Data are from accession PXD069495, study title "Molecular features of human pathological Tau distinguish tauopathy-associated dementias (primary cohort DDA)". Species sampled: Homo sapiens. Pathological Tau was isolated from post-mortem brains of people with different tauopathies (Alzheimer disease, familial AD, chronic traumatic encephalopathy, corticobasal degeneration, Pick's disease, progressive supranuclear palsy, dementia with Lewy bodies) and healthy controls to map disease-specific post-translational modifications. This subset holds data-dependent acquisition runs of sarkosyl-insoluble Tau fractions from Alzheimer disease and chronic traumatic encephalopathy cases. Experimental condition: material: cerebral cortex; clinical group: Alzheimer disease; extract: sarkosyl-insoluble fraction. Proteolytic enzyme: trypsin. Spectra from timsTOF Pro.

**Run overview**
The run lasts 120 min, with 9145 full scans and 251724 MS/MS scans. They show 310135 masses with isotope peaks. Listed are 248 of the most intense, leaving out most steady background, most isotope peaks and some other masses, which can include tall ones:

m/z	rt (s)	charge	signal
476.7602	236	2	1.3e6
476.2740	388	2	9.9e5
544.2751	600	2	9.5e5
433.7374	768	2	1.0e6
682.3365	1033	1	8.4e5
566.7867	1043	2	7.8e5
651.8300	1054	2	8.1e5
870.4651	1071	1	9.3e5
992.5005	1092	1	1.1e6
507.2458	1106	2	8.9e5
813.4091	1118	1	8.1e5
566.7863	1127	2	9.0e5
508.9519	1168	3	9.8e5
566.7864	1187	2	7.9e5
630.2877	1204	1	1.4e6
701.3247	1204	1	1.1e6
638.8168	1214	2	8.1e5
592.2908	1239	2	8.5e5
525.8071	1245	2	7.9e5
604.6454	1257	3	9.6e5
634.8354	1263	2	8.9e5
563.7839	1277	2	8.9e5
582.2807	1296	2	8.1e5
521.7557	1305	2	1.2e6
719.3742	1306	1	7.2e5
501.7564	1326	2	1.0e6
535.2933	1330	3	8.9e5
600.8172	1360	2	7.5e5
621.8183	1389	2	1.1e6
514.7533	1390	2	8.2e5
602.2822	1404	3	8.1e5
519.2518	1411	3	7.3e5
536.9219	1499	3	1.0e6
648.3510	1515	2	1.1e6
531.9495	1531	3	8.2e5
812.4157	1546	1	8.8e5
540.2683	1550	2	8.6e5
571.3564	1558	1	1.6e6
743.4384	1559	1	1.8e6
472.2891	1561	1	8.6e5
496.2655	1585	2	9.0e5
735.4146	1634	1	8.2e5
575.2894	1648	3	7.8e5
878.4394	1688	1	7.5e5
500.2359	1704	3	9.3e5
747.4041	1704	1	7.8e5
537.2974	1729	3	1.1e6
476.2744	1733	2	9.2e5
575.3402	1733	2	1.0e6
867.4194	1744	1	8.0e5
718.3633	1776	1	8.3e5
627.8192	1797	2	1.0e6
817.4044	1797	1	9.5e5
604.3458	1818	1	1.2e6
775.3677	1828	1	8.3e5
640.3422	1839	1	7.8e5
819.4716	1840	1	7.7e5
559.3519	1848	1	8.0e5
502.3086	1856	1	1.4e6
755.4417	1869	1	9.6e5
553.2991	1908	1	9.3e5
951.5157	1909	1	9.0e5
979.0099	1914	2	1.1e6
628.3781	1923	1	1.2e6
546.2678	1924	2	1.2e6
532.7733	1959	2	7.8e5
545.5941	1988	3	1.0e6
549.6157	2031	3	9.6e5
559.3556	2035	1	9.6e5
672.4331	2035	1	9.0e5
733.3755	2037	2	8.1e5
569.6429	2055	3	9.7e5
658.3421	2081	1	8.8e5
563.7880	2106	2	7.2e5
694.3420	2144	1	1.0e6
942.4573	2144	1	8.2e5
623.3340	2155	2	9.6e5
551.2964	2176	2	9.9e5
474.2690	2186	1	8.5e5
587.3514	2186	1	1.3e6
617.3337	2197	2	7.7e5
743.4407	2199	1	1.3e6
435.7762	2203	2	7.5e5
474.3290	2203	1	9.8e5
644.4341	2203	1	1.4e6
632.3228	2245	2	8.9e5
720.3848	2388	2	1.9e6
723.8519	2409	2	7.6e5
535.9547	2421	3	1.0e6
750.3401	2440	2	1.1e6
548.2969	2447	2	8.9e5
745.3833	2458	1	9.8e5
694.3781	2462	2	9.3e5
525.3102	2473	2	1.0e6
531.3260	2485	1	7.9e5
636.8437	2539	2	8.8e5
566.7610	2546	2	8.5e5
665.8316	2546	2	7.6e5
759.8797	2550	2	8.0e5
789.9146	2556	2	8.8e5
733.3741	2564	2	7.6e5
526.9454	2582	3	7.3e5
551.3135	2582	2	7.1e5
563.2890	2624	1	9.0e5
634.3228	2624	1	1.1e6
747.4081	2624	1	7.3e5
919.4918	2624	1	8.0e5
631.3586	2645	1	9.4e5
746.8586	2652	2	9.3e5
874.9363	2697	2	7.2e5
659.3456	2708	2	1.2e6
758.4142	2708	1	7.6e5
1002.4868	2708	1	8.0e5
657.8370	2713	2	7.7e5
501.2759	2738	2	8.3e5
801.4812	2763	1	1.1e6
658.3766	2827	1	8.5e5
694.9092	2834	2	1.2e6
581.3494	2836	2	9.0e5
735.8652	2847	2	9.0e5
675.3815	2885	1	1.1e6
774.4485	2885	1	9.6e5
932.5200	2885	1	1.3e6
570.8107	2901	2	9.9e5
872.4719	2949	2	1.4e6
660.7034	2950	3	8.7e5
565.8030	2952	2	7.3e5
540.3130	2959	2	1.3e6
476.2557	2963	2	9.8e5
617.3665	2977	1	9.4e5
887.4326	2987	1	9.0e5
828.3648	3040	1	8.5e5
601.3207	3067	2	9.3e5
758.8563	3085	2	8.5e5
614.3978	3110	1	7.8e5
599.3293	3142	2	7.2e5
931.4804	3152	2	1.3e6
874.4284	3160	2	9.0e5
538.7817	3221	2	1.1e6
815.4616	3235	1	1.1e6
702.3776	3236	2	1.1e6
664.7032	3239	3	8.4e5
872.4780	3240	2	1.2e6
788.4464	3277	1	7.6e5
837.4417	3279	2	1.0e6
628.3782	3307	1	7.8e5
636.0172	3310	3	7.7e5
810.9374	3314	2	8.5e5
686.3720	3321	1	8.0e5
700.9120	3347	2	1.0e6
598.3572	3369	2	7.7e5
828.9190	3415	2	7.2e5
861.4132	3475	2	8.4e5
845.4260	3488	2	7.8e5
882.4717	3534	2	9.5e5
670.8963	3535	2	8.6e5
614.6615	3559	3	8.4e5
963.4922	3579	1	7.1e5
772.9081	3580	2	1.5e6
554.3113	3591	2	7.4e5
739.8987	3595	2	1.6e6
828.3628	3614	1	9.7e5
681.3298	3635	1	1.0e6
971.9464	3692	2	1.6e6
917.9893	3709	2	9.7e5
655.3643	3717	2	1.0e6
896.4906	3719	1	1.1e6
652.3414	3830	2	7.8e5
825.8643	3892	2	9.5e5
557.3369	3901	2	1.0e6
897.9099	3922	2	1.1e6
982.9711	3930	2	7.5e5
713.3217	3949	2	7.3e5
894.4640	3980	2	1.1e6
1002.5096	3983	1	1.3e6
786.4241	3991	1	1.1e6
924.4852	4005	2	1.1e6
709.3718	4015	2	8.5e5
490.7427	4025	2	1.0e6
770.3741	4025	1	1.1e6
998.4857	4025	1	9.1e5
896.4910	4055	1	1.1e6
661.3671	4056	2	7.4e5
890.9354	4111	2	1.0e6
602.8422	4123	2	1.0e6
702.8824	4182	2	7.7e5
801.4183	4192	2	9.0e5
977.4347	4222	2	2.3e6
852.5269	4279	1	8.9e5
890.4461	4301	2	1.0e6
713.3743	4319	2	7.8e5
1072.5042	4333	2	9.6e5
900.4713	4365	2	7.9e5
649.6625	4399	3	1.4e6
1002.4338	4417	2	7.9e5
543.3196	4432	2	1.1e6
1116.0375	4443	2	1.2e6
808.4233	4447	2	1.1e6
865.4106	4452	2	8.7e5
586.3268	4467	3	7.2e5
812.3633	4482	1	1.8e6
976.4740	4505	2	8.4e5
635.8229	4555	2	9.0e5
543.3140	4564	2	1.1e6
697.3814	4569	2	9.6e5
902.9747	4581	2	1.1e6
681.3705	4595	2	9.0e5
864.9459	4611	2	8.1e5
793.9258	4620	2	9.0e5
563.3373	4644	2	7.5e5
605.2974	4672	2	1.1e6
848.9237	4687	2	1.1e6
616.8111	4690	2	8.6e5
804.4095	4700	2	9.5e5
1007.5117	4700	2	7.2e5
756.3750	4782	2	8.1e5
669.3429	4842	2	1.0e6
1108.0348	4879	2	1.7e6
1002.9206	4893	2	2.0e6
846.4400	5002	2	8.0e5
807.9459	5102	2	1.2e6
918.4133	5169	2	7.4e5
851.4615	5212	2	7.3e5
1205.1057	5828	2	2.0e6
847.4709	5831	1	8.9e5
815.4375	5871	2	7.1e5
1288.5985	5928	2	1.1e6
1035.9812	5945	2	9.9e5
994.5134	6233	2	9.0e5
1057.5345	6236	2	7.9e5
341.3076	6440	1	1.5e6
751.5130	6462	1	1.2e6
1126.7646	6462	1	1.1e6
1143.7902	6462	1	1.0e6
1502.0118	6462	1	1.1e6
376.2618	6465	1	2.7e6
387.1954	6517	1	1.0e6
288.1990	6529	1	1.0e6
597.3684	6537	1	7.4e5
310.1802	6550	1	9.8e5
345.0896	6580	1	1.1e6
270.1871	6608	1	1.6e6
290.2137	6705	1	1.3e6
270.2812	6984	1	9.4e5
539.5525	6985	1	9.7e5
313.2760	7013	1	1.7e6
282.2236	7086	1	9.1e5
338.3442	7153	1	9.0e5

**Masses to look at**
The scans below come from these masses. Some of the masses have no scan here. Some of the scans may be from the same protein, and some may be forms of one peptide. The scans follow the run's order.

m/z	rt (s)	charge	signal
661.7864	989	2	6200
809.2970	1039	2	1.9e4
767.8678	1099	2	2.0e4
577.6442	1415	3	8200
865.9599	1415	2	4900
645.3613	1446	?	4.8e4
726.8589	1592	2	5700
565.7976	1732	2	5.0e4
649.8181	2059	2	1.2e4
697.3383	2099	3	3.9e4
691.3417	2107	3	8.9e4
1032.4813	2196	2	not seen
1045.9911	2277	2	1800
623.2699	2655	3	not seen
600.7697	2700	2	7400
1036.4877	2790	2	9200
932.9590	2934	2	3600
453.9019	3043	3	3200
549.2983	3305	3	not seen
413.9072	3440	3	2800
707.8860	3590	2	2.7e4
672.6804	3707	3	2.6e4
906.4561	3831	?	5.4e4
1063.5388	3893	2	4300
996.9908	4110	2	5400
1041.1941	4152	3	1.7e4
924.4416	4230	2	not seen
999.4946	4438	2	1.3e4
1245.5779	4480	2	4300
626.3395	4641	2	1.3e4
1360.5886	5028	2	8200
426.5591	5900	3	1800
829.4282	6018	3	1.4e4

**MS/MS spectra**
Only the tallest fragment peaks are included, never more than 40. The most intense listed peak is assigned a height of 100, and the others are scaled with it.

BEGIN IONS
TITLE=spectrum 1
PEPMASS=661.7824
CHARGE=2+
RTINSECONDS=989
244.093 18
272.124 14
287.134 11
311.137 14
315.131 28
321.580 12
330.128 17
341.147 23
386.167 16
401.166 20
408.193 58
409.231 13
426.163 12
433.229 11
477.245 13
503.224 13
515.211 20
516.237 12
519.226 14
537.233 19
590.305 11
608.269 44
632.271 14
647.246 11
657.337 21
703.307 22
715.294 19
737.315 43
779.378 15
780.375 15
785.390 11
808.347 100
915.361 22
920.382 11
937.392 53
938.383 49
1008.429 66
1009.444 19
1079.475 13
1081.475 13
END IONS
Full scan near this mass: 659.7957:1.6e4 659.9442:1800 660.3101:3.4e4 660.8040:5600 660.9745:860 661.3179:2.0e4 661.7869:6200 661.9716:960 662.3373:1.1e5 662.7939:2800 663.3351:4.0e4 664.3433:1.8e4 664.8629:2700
Rank 1: GGEAAEAEAEKC[+71.0371]S
Certainty: high
Annotation: b3 (244.093); internal EAA (272.124); a4 (287.134); b4 (315.131); internal EAE (330.128); b5 (386.167); internal EAAE (401.166); y3 (408.193); b6 (515.211); y4-H2O (519.226); y4 (537.233); y5 (608.269); b8 (715.294); y6 (737.315); y7 (808.347); b10 (915.361); y8-NH3 (920.382); y8 (937.392); y9 (1008.429); y10 (1079.475)

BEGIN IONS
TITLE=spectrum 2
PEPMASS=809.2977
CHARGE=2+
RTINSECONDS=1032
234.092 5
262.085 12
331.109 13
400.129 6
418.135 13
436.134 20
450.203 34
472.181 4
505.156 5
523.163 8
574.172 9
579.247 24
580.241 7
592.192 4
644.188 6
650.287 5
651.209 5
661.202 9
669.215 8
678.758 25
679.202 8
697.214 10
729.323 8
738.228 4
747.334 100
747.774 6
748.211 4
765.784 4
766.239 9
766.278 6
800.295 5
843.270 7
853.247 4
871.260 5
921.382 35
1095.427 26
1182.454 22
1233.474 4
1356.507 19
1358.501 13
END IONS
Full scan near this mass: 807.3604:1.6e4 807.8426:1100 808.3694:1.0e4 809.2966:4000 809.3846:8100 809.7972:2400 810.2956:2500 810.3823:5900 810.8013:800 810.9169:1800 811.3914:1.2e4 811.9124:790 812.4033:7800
Rank 1: SC[+71.0371]C[+71.0371]SC[+71.0371]C[+71.0371]PAEC[+71.0371]EK
Certainty: high
Annotation: a2 (234.092); b2 (262.085); b3 (436.134); y3 (450.203); b4-H2O (505.156); b4 (523.163); y4 (579.247); y5 (650.287); a5 (669.215); y10++ (678.758); b5-H2O (679.202); b5 (697.214); y6-H2O (729.323); y6 (747.334); y11++ (765.784); precursor-H2O++ (800.295); b6-H2O (853.247); b6 (871.260); y7 (921.382); y8 (1095.427); y9 (1182.454); y10 (1356.507)

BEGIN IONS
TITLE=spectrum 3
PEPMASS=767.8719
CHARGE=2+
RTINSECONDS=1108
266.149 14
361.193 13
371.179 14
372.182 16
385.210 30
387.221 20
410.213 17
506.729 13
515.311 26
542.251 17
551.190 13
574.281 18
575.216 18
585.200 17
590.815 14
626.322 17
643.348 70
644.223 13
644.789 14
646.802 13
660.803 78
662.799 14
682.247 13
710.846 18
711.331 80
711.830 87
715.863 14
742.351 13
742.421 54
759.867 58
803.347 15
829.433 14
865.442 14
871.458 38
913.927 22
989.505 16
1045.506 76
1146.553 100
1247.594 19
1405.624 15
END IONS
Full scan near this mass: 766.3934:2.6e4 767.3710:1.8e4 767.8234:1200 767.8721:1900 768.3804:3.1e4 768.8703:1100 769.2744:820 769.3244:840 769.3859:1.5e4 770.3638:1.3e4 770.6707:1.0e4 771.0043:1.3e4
Rank 1: ITC[+71.0371]TC[+71.0371]EVENRPK
Certainty: high
Annotation: a3 (361.193); internal TC[+71.0371]TC[+71.0371] (551.190); y5-NH3 (626.322); y5 (643.348); y10++ (660.803); y11++ (711.331); y11++ 13C (711.830); y6 (742.421); y7 (871.458); y8 (1045.506); y9 (1146.553)

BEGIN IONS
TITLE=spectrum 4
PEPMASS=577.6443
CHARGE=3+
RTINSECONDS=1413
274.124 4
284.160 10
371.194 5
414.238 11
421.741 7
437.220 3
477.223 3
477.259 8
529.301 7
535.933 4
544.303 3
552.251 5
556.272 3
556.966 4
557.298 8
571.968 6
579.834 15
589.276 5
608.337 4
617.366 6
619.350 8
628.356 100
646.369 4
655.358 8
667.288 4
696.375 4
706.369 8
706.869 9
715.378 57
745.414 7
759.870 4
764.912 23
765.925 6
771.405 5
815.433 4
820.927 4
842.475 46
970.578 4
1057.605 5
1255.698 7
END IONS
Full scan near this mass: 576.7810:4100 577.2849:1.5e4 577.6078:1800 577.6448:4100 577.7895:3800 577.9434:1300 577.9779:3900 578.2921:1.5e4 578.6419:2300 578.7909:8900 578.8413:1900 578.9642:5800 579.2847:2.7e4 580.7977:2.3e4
Rank 1: TTVC[+71.0371]PTSKPQTQGLAK
Certainty: high
Annotation: internal VC[+71.0371] (274.124); b3-H2O (284.160); internal PTSK (414.238); y8++ (421.741); y10++ (529.301); precursor-NH3+++ (571.968); y11++ (579.834); y6 (617.366); y12-H2O++ (619.350); y12++ (628.356); y13-H2O++ (706.369); y13-NH3++ (706.869); y13++ (715.378); y7 (745.414); y14++ (764.912); y15++ (815.433); y8 (842.475); y9 (970.578); y10 (1057.605); y12 (1255.698)

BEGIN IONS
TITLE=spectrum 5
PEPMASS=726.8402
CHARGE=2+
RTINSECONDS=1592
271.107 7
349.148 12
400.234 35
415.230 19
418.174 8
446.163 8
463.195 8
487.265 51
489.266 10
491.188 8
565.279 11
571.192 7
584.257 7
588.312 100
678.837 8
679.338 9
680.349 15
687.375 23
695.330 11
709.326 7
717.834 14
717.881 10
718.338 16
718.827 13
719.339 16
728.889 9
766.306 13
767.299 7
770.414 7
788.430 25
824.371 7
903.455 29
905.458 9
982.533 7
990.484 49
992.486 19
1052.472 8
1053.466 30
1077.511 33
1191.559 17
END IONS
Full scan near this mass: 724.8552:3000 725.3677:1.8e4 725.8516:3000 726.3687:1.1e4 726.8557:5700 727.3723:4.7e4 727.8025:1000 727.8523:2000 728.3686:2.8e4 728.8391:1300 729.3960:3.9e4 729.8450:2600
Rank 1: GGFNSSDTVTSPQR
Certainty: high
Annotation: y3 (400.234); b5-NH3 (446.163); b5 (463.195); y4 (487.265); y5 (588.312); y6 (687.375); precursor-H2O++ (717.834); precursor-NH3++ (718.338); b8 (766.306); y7-H2O (770.414); y7 (788.430); y8 (903.455); y9 (990.484); b11 (1053.466); y10 (1077.511); y11 (1191.559)

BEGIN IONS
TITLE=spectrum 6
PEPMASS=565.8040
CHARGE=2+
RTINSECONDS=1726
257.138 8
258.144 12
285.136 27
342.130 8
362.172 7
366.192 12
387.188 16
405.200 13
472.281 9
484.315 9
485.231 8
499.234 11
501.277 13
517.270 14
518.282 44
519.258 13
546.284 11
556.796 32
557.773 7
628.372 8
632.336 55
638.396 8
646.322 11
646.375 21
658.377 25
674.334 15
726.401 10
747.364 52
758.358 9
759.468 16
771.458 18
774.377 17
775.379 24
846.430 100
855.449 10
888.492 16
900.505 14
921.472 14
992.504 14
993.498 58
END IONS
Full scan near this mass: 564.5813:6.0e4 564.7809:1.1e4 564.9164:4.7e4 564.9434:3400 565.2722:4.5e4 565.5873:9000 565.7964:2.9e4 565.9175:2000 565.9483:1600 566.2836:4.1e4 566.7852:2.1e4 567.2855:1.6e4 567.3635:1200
Rank 1: no confident match

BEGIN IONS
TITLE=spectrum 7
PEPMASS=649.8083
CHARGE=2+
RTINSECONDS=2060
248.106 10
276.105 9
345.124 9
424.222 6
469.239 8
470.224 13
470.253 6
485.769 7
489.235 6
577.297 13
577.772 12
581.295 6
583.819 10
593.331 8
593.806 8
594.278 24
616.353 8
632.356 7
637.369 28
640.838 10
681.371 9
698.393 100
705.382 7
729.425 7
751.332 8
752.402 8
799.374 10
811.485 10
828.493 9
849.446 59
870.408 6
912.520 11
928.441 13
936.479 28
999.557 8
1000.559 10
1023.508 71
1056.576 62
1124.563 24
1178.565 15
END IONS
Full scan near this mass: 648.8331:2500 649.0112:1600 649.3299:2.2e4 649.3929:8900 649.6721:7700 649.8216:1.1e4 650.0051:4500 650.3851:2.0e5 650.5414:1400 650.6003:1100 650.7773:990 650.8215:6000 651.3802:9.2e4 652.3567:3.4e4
Rank 1: C[+71.0371]TSSPDYLVSR
Certainty: high
Annotation: a2 (248.106); b2 (276.105); b3-H2O (345.124); internal PDYL (489.235); y5 (637.369); y6 (752.402); y7 (849.446); y8 (936.479); y9 (1023.508); y10 (1124.563)

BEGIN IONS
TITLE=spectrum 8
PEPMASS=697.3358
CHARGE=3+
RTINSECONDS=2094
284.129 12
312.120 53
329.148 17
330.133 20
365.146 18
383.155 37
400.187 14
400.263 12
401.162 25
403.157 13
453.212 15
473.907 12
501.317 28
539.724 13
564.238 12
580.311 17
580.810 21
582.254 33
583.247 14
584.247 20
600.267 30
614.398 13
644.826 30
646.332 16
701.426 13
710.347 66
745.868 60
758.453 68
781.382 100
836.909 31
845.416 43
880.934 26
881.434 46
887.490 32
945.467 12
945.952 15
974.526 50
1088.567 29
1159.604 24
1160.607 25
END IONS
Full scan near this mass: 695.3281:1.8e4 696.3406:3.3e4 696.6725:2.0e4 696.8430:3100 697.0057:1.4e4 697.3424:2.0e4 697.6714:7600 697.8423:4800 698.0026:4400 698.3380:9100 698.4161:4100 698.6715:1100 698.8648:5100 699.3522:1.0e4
Rank 1: EAEAQAAMEANSEGSLTRPK
Certainty: high
Annotation: b3-H2O (312.120); internal EAQ (329.148); b3 (330.133); b4-H2O (383.155); y3 (400.263); b4 (401.162); y4 (501.317); y11++ (580.311); y11++ 13C (580.810); b6-H2O (582.254); b6 (600.267); y5 (614.398); y12++ (644.826); y6 (701.426); y13++ (710.347); y14++ (745.868); y7 (758.453); y15++ (781.382); y16-NH3++ (836.909); y16++ (845.416); y17++ (880.934); y17++ 13C (881.434); y8 (887.490); y18++ (945.467); y9 (974.526); y10 (1088.567); y11 (1159.604); y11 13C (1160.607)

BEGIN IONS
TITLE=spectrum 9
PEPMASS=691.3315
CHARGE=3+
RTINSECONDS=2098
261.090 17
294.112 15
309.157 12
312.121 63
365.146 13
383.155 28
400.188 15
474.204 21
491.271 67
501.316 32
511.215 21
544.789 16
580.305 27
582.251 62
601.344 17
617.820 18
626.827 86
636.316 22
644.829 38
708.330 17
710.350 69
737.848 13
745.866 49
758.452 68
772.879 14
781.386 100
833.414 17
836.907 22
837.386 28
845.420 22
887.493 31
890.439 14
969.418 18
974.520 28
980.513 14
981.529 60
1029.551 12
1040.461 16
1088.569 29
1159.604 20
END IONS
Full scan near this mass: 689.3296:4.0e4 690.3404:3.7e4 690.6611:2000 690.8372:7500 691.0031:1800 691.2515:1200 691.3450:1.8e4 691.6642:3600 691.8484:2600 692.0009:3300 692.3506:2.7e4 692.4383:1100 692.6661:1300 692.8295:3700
Against scan 8, the neutral mass is about 18.01 Da lighter. Shared peaks include scan 8's y10, y11, y11++, y12++, y13++, y14++, y15++ and y16++. Moved by the same mass: scan 8's b3 to 312.121, b4 to 383.155, b6 to 582.251.
Rank 1: [-18.0106]-EAEAQAAMEANSEGSLTRPK
Certainty: medium
Annotation: internal ME (261.090); b3-H2O (294.112); b3 (312.121); b4-H2O (365.146); b4 (383.155); y4 (501.316); b5 (511.215); y10++ (544.789); y11++ (580.305); b6 (582.251); y12-NH3++ (636.316); y12++ (644.829); y13++ (710.350); y14++ (745.866); y7 (758.452); y15-NH3++ (772.879); y15++ (781.386); y16-NH3++ (836.907); y16++ (845.420); y8 (887.493); y9 (974.520); y10 (1088.569); y11 (1159.604)

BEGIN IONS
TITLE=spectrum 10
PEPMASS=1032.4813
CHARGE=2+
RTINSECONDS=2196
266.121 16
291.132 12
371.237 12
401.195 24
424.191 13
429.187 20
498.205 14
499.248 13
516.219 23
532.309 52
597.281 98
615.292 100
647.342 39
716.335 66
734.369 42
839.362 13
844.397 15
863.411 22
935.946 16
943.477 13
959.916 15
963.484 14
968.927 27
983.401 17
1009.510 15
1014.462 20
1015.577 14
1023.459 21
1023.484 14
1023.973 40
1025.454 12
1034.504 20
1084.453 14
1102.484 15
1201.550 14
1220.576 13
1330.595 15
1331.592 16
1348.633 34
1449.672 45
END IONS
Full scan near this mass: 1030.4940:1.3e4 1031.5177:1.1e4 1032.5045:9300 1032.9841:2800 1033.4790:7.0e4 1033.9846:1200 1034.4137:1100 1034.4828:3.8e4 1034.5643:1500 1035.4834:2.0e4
Rank 1: GHAYSVTGAEEVESN[+0.9840]GSLQK
Certainty: high
Annotation: b3 (266.121); a4 (401.195); b4 (429.187); b5-H2O (498.205); b5 (516.219); y5 (532.309); b6-H2O (597.281); b6 (615.292); y6 (647.342); b7 (716.335); y7 (734.369); b9 (844.397); y8 (863.411); precursor-H2O++ (1023.484); precursor-NH3++ (1023.973); b11-H2O (1084.453); b11 (1102.484); b12 (1201.550); y11 (1220.576); b13 (1330.595); y13-NH3 (1331.592); y13 (1348.633); y14 (1449.672)

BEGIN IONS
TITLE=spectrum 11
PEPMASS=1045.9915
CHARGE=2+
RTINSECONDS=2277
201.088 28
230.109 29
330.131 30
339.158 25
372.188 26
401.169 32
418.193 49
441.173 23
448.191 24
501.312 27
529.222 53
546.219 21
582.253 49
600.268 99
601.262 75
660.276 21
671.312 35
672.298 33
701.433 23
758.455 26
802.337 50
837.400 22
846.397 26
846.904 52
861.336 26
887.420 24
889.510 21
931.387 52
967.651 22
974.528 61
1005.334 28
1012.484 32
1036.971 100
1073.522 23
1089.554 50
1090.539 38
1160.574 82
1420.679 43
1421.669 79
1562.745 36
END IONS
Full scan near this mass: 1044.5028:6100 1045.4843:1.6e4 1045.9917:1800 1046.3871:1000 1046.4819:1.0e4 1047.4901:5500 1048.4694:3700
Against scan 8, the neutral mass is about 0.98 Da heavier. Shared peaks include scan 8's b3, b4, b6, y4, y6, y7 and y9. Shifted by that mass: scan 8's y10 to 1089.554.
Rank 1: EAEAQAAMEAN[+0.9840]SEGSLTRPK
Certainty: high
Annotation: b2 (201.088); b3 (330.131); b4 (401.169); y4 (501.312); b5 (529.222); b6-H2O (582.253); b6 (600.268); y6 (701.433); y7 (758.455); b8 (802.337); y16-NH3++ (837.400); b9 (931.387); y9 (974.528); precursor-H2O++ (1036.971); y10 (1089.554); y13 (1420.679); y15 (1562.745)

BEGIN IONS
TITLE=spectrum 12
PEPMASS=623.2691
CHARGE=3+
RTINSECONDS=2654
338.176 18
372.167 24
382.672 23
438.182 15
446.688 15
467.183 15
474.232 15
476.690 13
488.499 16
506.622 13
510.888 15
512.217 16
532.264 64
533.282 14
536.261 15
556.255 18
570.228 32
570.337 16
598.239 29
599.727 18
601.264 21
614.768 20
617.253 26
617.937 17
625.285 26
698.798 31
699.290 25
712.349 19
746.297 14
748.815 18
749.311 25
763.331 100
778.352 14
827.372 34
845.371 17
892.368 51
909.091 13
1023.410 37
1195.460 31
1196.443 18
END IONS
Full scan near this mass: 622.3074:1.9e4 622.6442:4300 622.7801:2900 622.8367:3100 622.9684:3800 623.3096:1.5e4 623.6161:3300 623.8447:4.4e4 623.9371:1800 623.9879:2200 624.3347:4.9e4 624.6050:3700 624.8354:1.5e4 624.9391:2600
Rank 1: QGWTTVGDMEGC[+71.0371]GHYR
Certainty: fairly high
Annotation: y2 (338.176); b3 (372.167); y7-NH3++ (438.182); y7++ (446.688); y8++ (512.217); y4 (532.264); b5-H2O (556.255); y10++ (598.239); precursor-H2O+++ (617.253); b7-H2O (712.349); y6-NH3 (746.297); y13++ (748.815); y13++ 13C (749.311); y6 (763.331); b8-H2O (827.372); b8 (845.371); y7 (892.368); y8 (1023.410); y10 (1195.460)

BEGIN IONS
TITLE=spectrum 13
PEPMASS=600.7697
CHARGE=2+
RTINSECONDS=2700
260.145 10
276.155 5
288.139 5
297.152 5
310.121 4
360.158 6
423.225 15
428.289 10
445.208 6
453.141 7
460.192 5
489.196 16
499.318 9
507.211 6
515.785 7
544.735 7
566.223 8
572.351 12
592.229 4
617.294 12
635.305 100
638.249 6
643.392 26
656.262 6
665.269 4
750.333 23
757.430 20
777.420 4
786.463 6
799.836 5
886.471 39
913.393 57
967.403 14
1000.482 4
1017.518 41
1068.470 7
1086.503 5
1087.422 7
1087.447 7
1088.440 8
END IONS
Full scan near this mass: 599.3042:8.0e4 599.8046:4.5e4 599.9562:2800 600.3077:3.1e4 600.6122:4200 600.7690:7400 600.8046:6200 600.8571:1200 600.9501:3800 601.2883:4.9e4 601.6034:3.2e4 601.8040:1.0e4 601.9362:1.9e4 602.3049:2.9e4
Rank 1: LC[+71.0371]YDPDFEK
Certainty: high
Annotation: a2 (260.145); y2 (276.155); b2 (288.139); internal PDF (360.158); y3 (423.225); internal C[+71.0371]YD (453.141); internal PDFE (489.196); b4 (566.223); y5-H2O (617.294); y5 (635.305); y6 (750.333); y7 (913.393); y8 (1087.447)

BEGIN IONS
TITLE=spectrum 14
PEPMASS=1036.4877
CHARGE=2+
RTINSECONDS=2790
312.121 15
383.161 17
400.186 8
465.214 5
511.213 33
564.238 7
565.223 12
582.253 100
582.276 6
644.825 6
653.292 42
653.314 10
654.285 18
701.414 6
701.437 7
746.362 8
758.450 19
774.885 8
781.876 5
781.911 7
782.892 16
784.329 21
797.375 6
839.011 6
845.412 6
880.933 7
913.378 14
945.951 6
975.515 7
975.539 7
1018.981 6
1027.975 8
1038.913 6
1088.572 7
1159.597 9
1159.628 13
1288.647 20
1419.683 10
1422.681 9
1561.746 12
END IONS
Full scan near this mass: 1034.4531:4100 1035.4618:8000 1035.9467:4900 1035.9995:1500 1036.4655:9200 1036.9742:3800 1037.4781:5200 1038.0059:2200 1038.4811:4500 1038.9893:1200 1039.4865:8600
Relative to scan 8, the neutral mass is about 18.02 Da lighter. Recurring here: that scan's y6, y7, y10, y11, y12++, y16++ and y17++. Shifted by that mass: scan 8's b6 to 582.253.
Rank 1: [-18.0106]-EAEAQAAMEANSEGSLTRPK
Certainty: medium
Annotation: b3 (312.121); b4 (383.161); internal AEAQ (400.186); b5 (511.213); b6-H2O (564.238); b6-NH3 (565.223); b6 (582.253); y12++ (644.825); b7 (653.292); y6 (701.437); y7 (758.450); b8 (784.329); y16++ (845.412); y17++ (880.933); b9 (913.378); precursor-NH3++ (1027.975); y10 (1088.572); y11 (1159.597); y12 (1288.647); y13 (1419.683); y15 (1561.746)

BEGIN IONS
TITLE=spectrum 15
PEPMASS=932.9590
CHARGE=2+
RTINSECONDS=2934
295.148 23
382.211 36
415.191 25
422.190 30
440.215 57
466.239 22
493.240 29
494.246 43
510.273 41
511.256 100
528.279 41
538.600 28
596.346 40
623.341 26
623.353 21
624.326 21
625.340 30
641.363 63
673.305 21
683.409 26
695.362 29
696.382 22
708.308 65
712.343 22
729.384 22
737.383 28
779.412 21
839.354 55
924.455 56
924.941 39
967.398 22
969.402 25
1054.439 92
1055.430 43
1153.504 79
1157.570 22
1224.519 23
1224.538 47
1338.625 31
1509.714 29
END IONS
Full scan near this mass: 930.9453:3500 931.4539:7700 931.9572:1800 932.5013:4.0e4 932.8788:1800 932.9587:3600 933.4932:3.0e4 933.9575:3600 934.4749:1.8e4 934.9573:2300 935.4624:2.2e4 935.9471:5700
Rank 1: QLNTAIAVSQMSSGQC[+71.0371]R
Certainty: high
Annotation: b4-NH3 (440.215); b5-H2O (510.273); b5-NH3 (511.256); b5 (528.279); b6-H2O (623.353); b6-NH3 (624.326); b6 (641.363); b7-NH3 (695.362); y6 (708.308); y7 (839.354); precursor-NH3++ (924.455); y8 (967.398); y9 (1054.439); y10 (1153.504); y11 (1224.538); y14 (1509.714)

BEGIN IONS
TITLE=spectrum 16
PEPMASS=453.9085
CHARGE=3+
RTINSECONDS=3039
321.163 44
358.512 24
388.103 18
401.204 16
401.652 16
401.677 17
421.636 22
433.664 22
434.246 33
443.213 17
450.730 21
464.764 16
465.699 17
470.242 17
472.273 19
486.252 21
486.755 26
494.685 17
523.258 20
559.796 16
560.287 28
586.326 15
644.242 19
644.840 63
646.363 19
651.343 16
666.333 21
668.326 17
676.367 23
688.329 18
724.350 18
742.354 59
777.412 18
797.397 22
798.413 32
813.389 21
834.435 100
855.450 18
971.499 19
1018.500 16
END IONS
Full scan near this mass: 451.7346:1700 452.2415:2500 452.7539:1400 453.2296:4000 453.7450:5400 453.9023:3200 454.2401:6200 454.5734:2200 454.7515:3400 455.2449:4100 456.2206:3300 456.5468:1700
Rank 1: AGLFHGTELLC[+71.0371]K
Certainty: high
Annotation: y2 (321.163); internal GTEL (401.204); y3 (434.246); y8++ (486.252); y8++ 13C (486.755); y9++ (559.796); y11++ (644.840); b7-H2O (666.333); y5 (676.367); y6 (777.412); b8 (813.389); y7 (834.435); y8 (971.499)

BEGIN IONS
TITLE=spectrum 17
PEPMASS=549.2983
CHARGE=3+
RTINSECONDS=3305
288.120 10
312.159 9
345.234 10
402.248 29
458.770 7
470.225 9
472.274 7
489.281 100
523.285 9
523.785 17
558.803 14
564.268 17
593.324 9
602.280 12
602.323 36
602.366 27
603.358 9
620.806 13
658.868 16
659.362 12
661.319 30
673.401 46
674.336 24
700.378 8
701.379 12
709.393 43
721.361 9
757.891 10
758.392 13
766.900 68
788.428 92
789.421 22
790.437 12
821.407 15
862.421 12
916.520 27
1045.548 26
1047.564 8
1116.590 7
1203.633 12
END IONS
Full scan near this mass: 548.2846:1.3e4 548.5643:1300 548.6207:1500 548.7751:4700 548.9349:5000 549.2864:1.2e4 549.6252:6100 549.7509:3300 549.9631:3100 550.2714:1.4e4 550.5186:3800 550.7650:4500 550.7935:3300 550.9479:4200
Rank 1: LDTLSAEKDALSGAVR
Certainty: high
Annotation: internal SAE (288.120); b3-H2O (312.159); y4 (402.248); y9++ (458.770); y5 (489.281); y10++ (523.285); y11++ (558.803); y12-H2O++ (593.324); y12++ (602.323); y6 (602.366); y13++ (658.868); y7 (673.401); y14-H2O++ (700.378); y14++ (709.393); y15-H2O++ (757.891); y15-NH3++ (758.392); y15++ (766.900); y8 (788.428); y9 (916.520); y10 (1045.548); y11 (1116.590); y12 (1203.633)

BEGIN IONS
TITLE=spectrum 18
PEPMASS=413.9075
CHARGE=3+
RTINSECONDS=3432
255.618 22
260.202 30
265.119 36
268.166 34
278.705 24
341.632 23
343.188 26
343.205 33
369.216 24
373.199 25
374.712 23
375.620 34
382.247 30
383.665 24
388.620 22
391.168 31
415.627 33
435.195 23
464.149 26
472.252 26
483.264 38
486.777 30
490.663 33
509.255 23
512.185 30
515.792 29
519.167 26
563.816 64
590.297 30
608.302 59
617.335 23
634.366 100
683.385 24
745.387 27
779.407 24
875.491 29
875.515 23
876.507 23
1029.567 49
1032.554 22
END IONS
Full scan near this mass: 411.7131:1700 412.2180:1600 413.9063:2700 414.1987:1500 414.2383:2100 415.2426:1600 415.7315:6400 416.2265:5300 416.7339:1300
Rank 1: LPGPLQDMLKK
Certainty: high
Annotation: b3 (268.166); y6-NH3++ (373.199); y8++ (486.777); y10++ (563.816); internal PGPLQD (608.302); y5-NH3 (617.335); y5 (634.366); y6-NH3 (745.387); y7 (875.491); y9 (1029.567)

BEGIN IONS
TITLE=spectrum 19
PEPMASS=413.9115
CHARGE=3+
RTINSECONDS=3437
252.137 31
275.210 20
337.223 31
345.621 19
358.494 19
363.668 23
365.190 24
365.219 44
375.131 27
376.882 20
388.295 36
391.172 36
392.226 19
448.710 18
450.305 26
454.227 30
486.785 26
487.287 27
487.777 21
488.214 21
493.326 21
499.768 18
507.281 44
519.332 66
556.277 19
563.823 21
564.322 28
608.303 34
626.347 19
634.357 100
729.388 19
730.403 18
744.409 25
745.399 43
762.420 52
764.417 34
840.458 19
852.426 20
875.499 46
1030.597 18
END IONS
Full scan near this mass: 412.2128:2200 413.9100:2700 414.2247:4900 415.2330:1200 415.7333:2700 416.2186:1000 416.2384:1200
The same precursor as scan 18 and at about the same time. The peaks in common include scan 18's y5, y7, y8++ and y10++.
Rank 1: LPGPLQDMLKK
Certainty: high
Annotation: internal PGP (252.137); y2 (275.210); a4 (337.223); b4 (365.219); y3 (388.295); internal PLQD (454.227); y8++ (486.785); y8++ 13C (487.287); y4 (519.332); y10++ (563.823); y10++ 13C (564.322); internal PGPLQD (608.303); y5 (634.357); y6-H2O (744.409); y6-NH3 (745.399); y6 (762.420); b8 (852.426); y7 (875.499)

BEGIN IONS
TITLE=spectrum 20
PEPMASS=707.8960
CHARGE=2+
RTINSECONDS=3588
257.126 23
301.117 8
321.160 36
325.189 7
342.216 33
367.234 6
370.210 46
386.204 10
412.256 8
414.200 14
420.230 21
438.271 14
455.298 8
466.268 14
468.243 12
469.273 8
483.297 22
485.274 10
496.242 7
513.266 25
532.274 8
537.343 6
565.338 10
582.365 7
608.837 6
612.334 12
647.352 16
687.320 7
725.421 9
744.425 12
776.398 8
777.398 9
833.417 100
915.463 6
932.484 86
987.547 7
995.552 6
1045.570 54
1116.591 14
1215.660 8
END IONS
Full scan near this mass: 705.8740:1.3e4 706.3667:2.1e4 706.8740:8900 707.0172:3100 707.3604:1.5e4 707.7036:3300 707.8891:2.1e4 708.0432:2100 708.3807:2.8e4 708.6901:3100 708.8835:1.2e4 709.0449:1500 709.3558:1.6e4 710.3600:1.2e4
Rank 1: AANILVGENLVC[+71.0371]K
Certainty: high
Annotation: b3 (257.126); internal GEN (301.117); y2 (321.160); a4 (342.216); b4 (370.210); internal ANIL (412.256); internal GENL (414.200); y3 (420.230); a5 (455.298); b5-NH3 (466.268); b5 (483.297); b6-NH3 (565.338); b6 (582.365); y5 (647.352); y6 (776.398); y7 (833.417); y8-NH3 (915.463); y8 (932.484); b10 (995.552); y9 (1045.570)

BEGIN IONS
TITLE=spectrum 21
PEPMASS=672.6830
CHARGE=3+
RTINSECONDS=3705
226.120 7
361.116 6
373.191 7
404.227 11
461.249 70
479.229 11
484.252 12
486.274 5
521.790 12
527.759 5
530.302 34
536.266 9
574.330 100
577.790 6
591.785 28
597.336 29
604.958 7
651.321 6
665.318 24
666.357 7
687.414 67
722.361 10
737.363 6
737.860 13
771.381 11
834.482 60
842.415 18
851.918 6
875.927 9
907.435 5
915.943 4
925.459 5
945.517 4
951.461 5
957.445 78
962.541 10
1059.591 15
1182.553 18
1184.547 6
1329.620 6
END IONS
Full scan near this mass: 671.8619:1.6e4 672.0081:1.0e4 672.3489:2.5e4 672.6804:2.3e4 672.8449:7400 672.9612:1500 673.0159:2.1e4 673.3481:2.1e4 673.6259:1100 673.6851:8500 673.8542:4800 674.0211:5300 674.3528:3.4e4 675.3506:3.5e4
Rank 1: RPTEIC[+71.0371]ADPQFIIGGATR
Certainty: high
Annotation: internal PQ (226.120); internal C[+71.0371]AD (361.116); y4 (404.227); y5 (461.249); b8++ (479.229); b4 (484.252); internal PQFI (486.274); y10-NH3++ (521.790); b9++ (527.759); y10++ (530.302); y6 (574.330); b10++ (591.785); b5 (597.336); b11++ (665.318); y7 (687.414); b6 (771.381); y8 (834.482); b7 (842.415); y9-NH3 (945.517); b8 (957.445); y9 (962.541); y10 (1059.591); b10 (1182.553); b11 (1329.620)

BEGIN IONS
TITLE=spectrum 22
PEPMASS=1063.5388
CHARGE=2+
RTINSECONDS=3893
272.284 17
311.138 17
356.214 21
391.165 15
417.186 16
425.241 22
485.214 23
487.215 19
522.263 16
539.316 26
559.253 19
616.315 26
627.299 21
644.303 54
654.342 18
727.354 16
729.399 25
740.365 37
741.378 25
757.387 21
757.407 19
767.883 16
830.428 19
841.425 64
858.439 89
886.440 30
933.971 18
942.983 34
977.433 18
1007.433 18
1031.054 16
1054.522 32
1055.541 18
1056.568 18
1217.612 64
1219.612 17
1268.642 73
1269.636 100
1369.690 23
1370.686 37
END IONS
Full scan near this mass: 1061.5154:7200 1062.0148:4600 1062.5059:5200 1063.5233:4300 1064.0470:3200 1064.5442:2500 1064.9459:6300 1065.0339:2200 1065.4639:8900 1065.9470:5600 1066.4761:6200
Rank 1: LEIC[+71.0371]NLTPDTLTSDTYKK
Certainty: fairly high
Annotation: b3 (356.214); y4 (539.316); a5 (616.315); b5 (644.303); y5 (654.342); a6 (729.399); b6-NH3 (740.365); y6 (741.378); b6 (757.387); b7-NH3 (841.425); b7 (858.439); y16-NH3++ (933.971); precursor-H2O++ (1054.522); y9 (1056.568); y11 (1268.642); y11 13C (1269.636); y12 (1369.690); y12 13C (1370.686)

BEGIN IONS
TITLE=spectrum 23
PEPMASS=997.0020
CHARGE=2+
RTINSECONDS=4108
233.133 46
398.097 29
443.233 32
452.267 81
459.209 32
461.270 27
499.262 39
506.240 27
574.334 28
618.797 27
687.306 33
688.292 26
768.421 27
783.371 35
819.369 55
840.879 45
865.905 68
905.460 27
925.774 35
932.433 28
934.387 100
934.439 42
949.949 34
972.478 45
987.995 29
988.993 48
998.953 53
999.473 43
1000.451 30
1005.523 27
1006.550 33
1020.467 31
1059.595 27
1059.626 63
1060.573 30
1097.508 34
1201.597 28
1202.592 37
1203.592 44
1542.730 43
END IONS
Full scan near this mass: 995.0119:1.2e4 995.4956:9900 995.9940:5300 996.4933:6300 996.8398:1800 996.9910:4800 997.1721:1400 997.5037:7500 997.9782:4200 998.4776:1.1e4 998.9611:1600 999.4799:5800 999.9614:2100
Rank 1: RPTEIC[+47.9847]ADPQFIIGGATR
Certainty: very low
Annotation: y5-H2O (443.233); y6 (574.334); b7 (819.369); b8 (934.387); precursor-H2O++ (987.995); y10 (1059.595)

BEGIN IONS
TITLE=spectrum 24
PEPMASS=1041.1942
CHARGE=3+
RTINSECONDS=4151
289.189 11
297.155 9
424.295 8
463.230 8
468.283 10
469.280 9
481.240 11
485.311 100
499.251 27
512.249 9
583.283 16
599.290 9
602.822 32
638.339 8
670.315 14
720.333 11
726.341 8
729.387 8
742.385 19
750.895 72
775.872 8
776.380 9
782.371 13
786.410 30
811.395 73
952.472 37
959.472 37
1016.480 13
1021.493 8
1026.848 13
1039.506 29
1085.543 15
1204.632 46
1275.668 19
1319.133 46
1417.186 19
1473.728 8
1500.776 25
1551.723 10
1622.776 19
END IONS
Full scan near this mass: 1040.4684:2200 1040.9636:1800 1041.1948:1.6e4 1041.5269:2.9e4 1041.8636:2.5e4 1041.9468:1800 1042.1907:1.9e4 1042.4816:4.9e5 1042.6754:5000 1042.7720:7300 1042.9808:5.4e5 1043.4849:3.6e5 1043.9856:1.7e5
Rank 1: DSRVSVTKPFM[+15.9949]LPPVAASSLRNDSSSSNR
Certainty: low
Annotation: y4 (463.230); y14++ (726.341); y15++ (775.872); y15++ 13C (776.380); b14++ (786.410); b27++ (1417.186)

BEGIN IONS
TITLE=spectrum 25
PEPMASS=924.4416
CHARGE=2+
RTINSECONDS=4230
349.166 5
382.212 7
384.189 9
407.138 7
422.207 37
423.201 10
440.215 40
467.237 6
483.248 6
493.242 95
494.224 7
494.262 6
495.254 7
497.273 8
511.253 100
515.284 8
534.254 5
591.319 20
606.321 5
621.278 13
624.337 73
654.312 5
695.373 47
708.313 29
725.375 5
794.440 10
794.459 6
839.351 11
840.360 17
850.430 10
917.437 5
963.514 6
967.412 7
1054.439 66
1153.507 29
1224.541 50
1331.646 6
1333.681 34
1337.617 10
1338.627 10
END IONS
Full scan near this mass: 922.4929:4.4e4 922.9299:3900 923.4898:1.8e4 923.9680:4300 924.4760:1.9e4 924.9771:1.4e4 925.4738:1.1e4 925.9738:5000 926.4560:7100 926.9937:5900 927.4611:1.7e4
Compared with scan 15, the neutral mass is about 17.03 Da lighter. The peaks in common include that scan's y6, y7, y8, y9, y10 and y11. Shifted by that mass: that scan's b5 to 511.253, b6 to 624.337.
Rank 1: [-17.0265]-QLNTAIAVSQMSSGQC[+71.0371]R
Certainty: high
Annotation: y2 (349.166); b4-H2O (422.207); b4 (440.215); b5-H2O (493.242); b5-NH3 (494.224); b5 (511.253); y4 (534.254); b6-H2O (606.321); y5 (621.278); b6 (624.337); b7 (695.373); y6 (708.313); b8 (794.440); y7 (839.351); y8 (967.412); y9 (1054.439); y10 (1153.507); y11 (1224.541); y12 (1337.617); y12 13C (1338.627)
Another precursor seems to contribute: GATATLPC[+71.0371]VLGTTPPSYK, 2+, precursor 924.48. Ions: y4 (494.262); b6 (515.284); y5 (591.319); y8 (850.430); y9 (963.514); y12 (1333.681)

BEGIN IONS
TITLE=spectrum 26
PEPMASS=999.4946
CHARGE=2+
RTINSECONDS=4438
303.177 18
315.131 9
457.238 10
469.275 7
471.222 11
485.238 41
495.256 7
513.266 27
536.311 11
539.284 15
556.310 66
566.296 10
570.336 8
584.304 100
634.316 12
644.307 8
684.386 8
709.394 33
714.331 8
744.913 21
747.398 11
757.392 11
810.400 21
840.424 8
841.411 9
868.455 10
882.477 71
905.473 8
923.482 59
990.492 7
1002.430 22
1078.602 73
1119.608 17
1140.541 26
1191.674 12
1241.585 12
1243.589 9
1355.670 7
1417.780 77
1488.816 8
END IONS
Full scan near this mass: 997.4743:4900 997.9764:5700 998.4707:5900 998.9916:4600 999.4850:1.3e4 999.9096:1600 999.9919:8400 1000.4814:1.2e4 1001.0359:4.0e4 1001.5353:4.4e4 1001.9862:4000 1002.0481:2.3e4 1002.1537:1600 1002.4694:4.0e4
Compared with scan 22, the neutral mass is about 128.09 Da lighter. The peaks in common include scan 22's b5 and b6. Shifted by that mass: scan 22's y11 to 1140.541 (y10 here), y12 to 1241.585 (y11 here).
Rank 1: LEIC[+71.0371]NLTPDTLTSDTYK
Certainty: fairly high
Annotation: b5 (644.307); y6 (714.331); b6 (757.392); b7-H2O (840.424); b7-NH3 (841.411); precursor-H2O++ (990.492); y10 (1140.541); y11 (1241.585)

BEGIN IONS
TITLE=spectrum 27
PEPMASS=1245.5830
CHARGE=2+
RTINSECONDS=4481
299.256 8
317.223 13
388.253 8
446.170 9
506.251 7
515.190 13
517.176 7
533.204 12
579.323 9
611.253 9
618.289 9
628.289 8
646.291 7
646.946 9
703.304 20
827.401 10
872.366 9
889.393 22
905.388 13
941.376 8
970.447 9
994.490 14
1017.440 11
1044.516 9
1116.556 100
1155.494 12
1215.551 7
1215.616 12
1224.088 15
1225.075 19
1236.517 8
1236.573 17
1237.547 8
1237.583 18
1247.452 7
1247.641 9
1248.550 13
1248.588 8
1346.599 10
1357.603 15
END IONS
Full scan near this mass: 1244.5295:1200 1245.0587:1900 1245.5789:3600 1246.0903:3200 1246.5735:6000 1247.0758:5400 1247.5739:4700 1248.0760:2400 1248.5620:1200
Rank 1: no peptide assigned

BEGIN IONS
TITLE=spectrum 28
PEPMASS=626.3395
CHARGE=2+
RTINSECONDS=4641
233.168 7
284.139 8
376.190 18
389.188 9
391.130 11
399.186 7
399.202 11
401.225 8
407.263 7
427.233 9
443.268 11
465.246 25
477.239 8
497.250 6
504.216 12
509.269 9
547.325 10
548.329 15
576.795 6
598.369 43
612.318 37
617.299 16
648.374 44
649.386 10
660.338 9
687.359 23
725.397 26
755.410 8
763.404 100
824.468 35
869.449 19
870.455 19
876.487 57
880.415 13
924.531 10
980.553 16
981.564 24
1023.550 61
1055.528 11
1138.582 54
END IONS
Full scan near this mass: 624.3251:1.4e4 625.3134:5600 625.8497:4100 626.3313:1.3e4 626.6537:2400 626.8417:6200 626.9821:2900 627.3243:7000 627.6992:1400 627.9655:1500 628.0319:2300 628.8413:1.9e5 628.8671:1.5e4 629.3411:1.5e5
Rank 1: IDFIDTC[+71.0371]LIK
Certainty: high
Annotation: b3 (376.190); internal TC[+71.0371]L (389.188); internal DTC[+71.0371] (391.130); internal IDTC[+71.0371] (504.216); y4 (547.325); y5 (648.374); y6 (763.404); y7 (876.487); y8 (1023.550); y9 (1138.582)

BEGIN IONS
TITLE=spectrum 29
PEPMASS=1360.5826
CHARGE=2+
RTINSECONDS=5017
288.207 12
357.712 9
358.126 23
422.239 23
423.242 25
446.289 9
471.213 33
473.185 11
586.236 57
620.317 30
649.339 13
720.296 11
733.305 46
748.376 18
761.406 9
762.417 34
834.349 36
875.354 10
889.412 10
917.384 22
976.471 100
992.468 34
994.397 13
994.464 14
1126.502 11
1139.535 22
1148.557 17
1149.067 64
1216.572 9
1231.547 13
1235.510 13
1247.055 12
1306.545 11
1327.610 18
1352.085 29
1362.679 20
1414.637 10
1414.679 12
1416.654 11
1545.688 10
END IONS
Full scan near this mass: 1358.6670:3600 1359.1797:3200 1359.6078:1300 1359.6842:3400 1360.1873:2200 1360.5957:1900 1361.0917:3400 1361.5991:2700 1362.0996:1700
Rank 1: [+42.0106]-ADEIDFTTGDAGASSTYPMQC[+71.0371]SALR
Certainty: fairly high
Annotation: y2 (288.207); b3 (358.126); b4 (471.213); internal DEID (473.185); b5 (586.236); y5 (620.317); b6 (733.305); y6 (748.376); b7 (834.349); b8-H2O (917.384); y8 (976.471); y19++ (994.464); y9 (1139.535); b12 (1235.510); b13 (1306.545); y11 (1327.610); precursor-NH3++ (1352.085); y12 (1414.637)

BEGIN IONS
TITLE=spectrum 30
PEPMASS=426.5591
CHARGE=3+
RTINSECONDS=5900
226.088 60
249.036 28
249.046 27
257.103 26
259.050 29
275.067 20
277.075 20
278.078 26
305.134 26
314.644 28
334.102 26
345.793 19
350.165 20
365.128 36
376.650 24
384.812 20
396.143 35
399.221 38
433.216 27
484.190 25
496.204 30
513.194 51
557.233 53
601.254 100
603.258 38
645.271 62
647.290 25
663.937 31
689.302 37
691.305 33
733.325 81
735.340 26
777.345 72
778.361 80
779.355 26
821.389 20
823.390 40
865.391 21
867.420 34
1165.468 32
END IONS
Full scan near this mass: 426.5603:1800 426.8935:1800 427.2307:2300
Rank 1: no confident match

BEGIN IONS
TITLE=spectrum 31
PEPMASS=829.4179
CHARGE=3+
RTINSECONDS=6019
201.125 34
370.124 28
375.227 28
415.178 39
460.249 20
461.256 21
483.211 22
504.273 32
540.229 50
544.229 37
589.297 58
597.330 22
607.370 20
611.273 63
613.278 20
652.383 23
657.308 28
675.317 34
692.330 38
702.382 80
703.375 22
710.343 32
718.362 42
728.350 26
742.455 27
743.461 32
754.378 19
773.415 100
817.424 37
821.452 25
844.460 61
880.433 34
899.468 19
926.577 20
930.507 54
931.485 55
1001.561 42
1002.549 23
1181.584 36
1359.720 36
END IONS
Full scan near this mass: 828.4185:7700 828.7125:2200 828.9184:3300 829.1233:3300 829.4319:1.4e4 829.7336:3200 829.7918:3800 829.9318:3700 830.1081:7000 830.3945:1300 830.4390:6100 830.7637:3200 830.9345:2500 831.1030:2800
Rank 1: [-17.0265]-QEELGAVVDKEMAATSAAIEDAVR
Certainty: high
Annotation: b3 (370.124); y4 (460.249); b4 (483.211); b5 (540.229); y5 (589.297); b6 (611.273); b13++ (692.330); y6 (702.382); b7 (710.343); y7 (773.415); y8 (844.460); y17-NH3++ (880.433); y9 (931.485); b11 (1181.584)

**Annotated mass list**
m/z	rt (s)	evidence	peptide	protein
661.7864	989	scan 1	GGEAAEAEAEKC[+71.0371]S	MT3
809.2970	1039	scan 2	SC[+71.0371]C[+71.0371]SC[+71.0371]C[+71.0371]PAEC[+71.0371]EK	MT3
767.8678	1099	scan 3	ITC[+71.0371]TC[+71.0371]EVENRPK	CHN1
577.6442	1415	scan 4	TTVC[+71.0371]PTSKPQTQGLAK	SRC
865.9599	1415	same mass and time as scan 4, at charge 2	TTVC[+71.0371]PTSKPQTQGLAK	SRC
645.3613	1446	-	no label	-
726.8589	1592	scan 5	GGFNSSDTVTSPQR	SRC
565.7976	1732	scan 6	no label	-
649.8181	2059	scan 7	C[+71.0371]TSSPDYLVSR	HIP1R
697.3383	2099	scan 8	EAEAQAAMEANSEGSLTRPK	CPLX1
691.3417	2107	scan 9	[-18.0106]-EAEAQAAMEANSEGSLTRPK (uncertain)	CPLX1, if the peptide is right
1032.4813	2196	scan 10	GHAYSVTGAEEVESN[+0.9840]GSLQK	CAPN2
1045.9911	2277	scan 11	EAEAQAAMEAN[+0.9840]SEGSLTRPK	CPLX1
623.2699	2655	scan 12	QGWTTVGDMEGC[+71.0371]GHYR	MINK1
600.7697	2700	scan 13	LC[+71.0371]YDPDFEK	GSTM2 (or a close relative)
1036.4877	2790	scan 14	[-18.0106]-EAEAQAAMEANSEGSLTRPK (uncertain)	CPLX1, if the peptide is right
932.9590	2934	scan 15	QLNTAIAVSQMSSGQC[+71.0371]R	HIP1R
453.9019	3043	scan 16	AGLFHGTELLC[+71.0371]K	PIK3CB
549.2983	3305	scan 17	LDTLSAEKDALSGAVR	HIP1R
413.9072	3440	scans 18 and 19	LPGPLQDMLKK	CPLX1
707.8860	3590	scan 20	AANILVGENLVC[+71.0371]K	SRC (or a close relative)
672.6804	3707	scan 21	RPTEIC[+71.0371]ADPQFIIGGATR	CAPN2
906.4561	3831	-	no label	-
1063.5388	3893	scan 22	LEIC[+71.0371]NLTPDTLTSDTYKK	CAPN2
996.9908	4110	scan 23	RPTEIC[+47.9847]ADPQFIIGGATR (only a guess)	CAPN2, if the peptide is right
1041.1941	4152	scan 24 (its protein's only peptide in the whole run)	DSRVSVTKPFM[+15.9949]LPPVAASSLRNDSSSSNR (uncertain)	KITLG, if the peptide is right (rests on one peptide)
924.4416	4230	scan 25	[-17.0265]-QLNTAIAVSQMSSGQC[+71.0371]R	HIP1R
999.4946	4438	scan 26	LEIC[+71.0371]NLTPDTLTSDTYK	CAPN2
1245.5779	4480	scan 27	no label	-
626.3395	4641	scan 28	IDFIDTC[+71.0371]LIK	MINK1
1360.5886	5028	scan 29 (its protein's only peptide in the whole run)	[+42.0106]-ADEIDFTTGDAGASSTYPMQC[+71.0371]SALR	EIF5A2 (rests on one peptide)
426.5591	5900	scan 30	no label	-
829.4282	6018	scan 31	[-17.0265]-QEELGAVVDKEMAATSAAIEDAVR	HIP1R

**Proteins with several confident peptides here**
- Scans 1 and 2: 2 peptides of Metallothionein-3 (MT3, P25713). These scans cover residues 33-44 and 53-65 of its 68 residues.
- Scans 4, 5 and 20: 3 peptides of Proto-oncogene tyrosine-protein kinase Src (SRC, P12931). These scans cover residues 65-78, 245-260 and 392-404 of its 536 residues. 1 of the peptides could also come from a close relative.
- Scans 7, 15, 17, 25 and 31: 4 peptides of Huntingtin-interacting protein 1-related protein (HIP1R, O75146). These scans cover residues 196-212, 549-564, 650-660 and 776-799 of its 1068 residues.
- Scans 8, 11, 18 and 19: 2 peptides of Complexin-1 (CPLX1, O14810). These scans cover residues 79-98 and 124-134 of its 134 residues. Scans 9 and 14 may belong here too.
- Scans 10, 21, 22 and 26: 4 peptides of Calpain-2 catalytic subunit (CAPN2, P17655). These scans cover residues 77-94, 261-280 and 338-355 of its 700 residues. Scan 23 may belong here too.
- Scans 12 and 28: 2 peptides of Misshapen-like kinase 1 (MINK1, Q8N4C8). These scans cover residues 263-272 and 1105-1120 of its 1332 residues.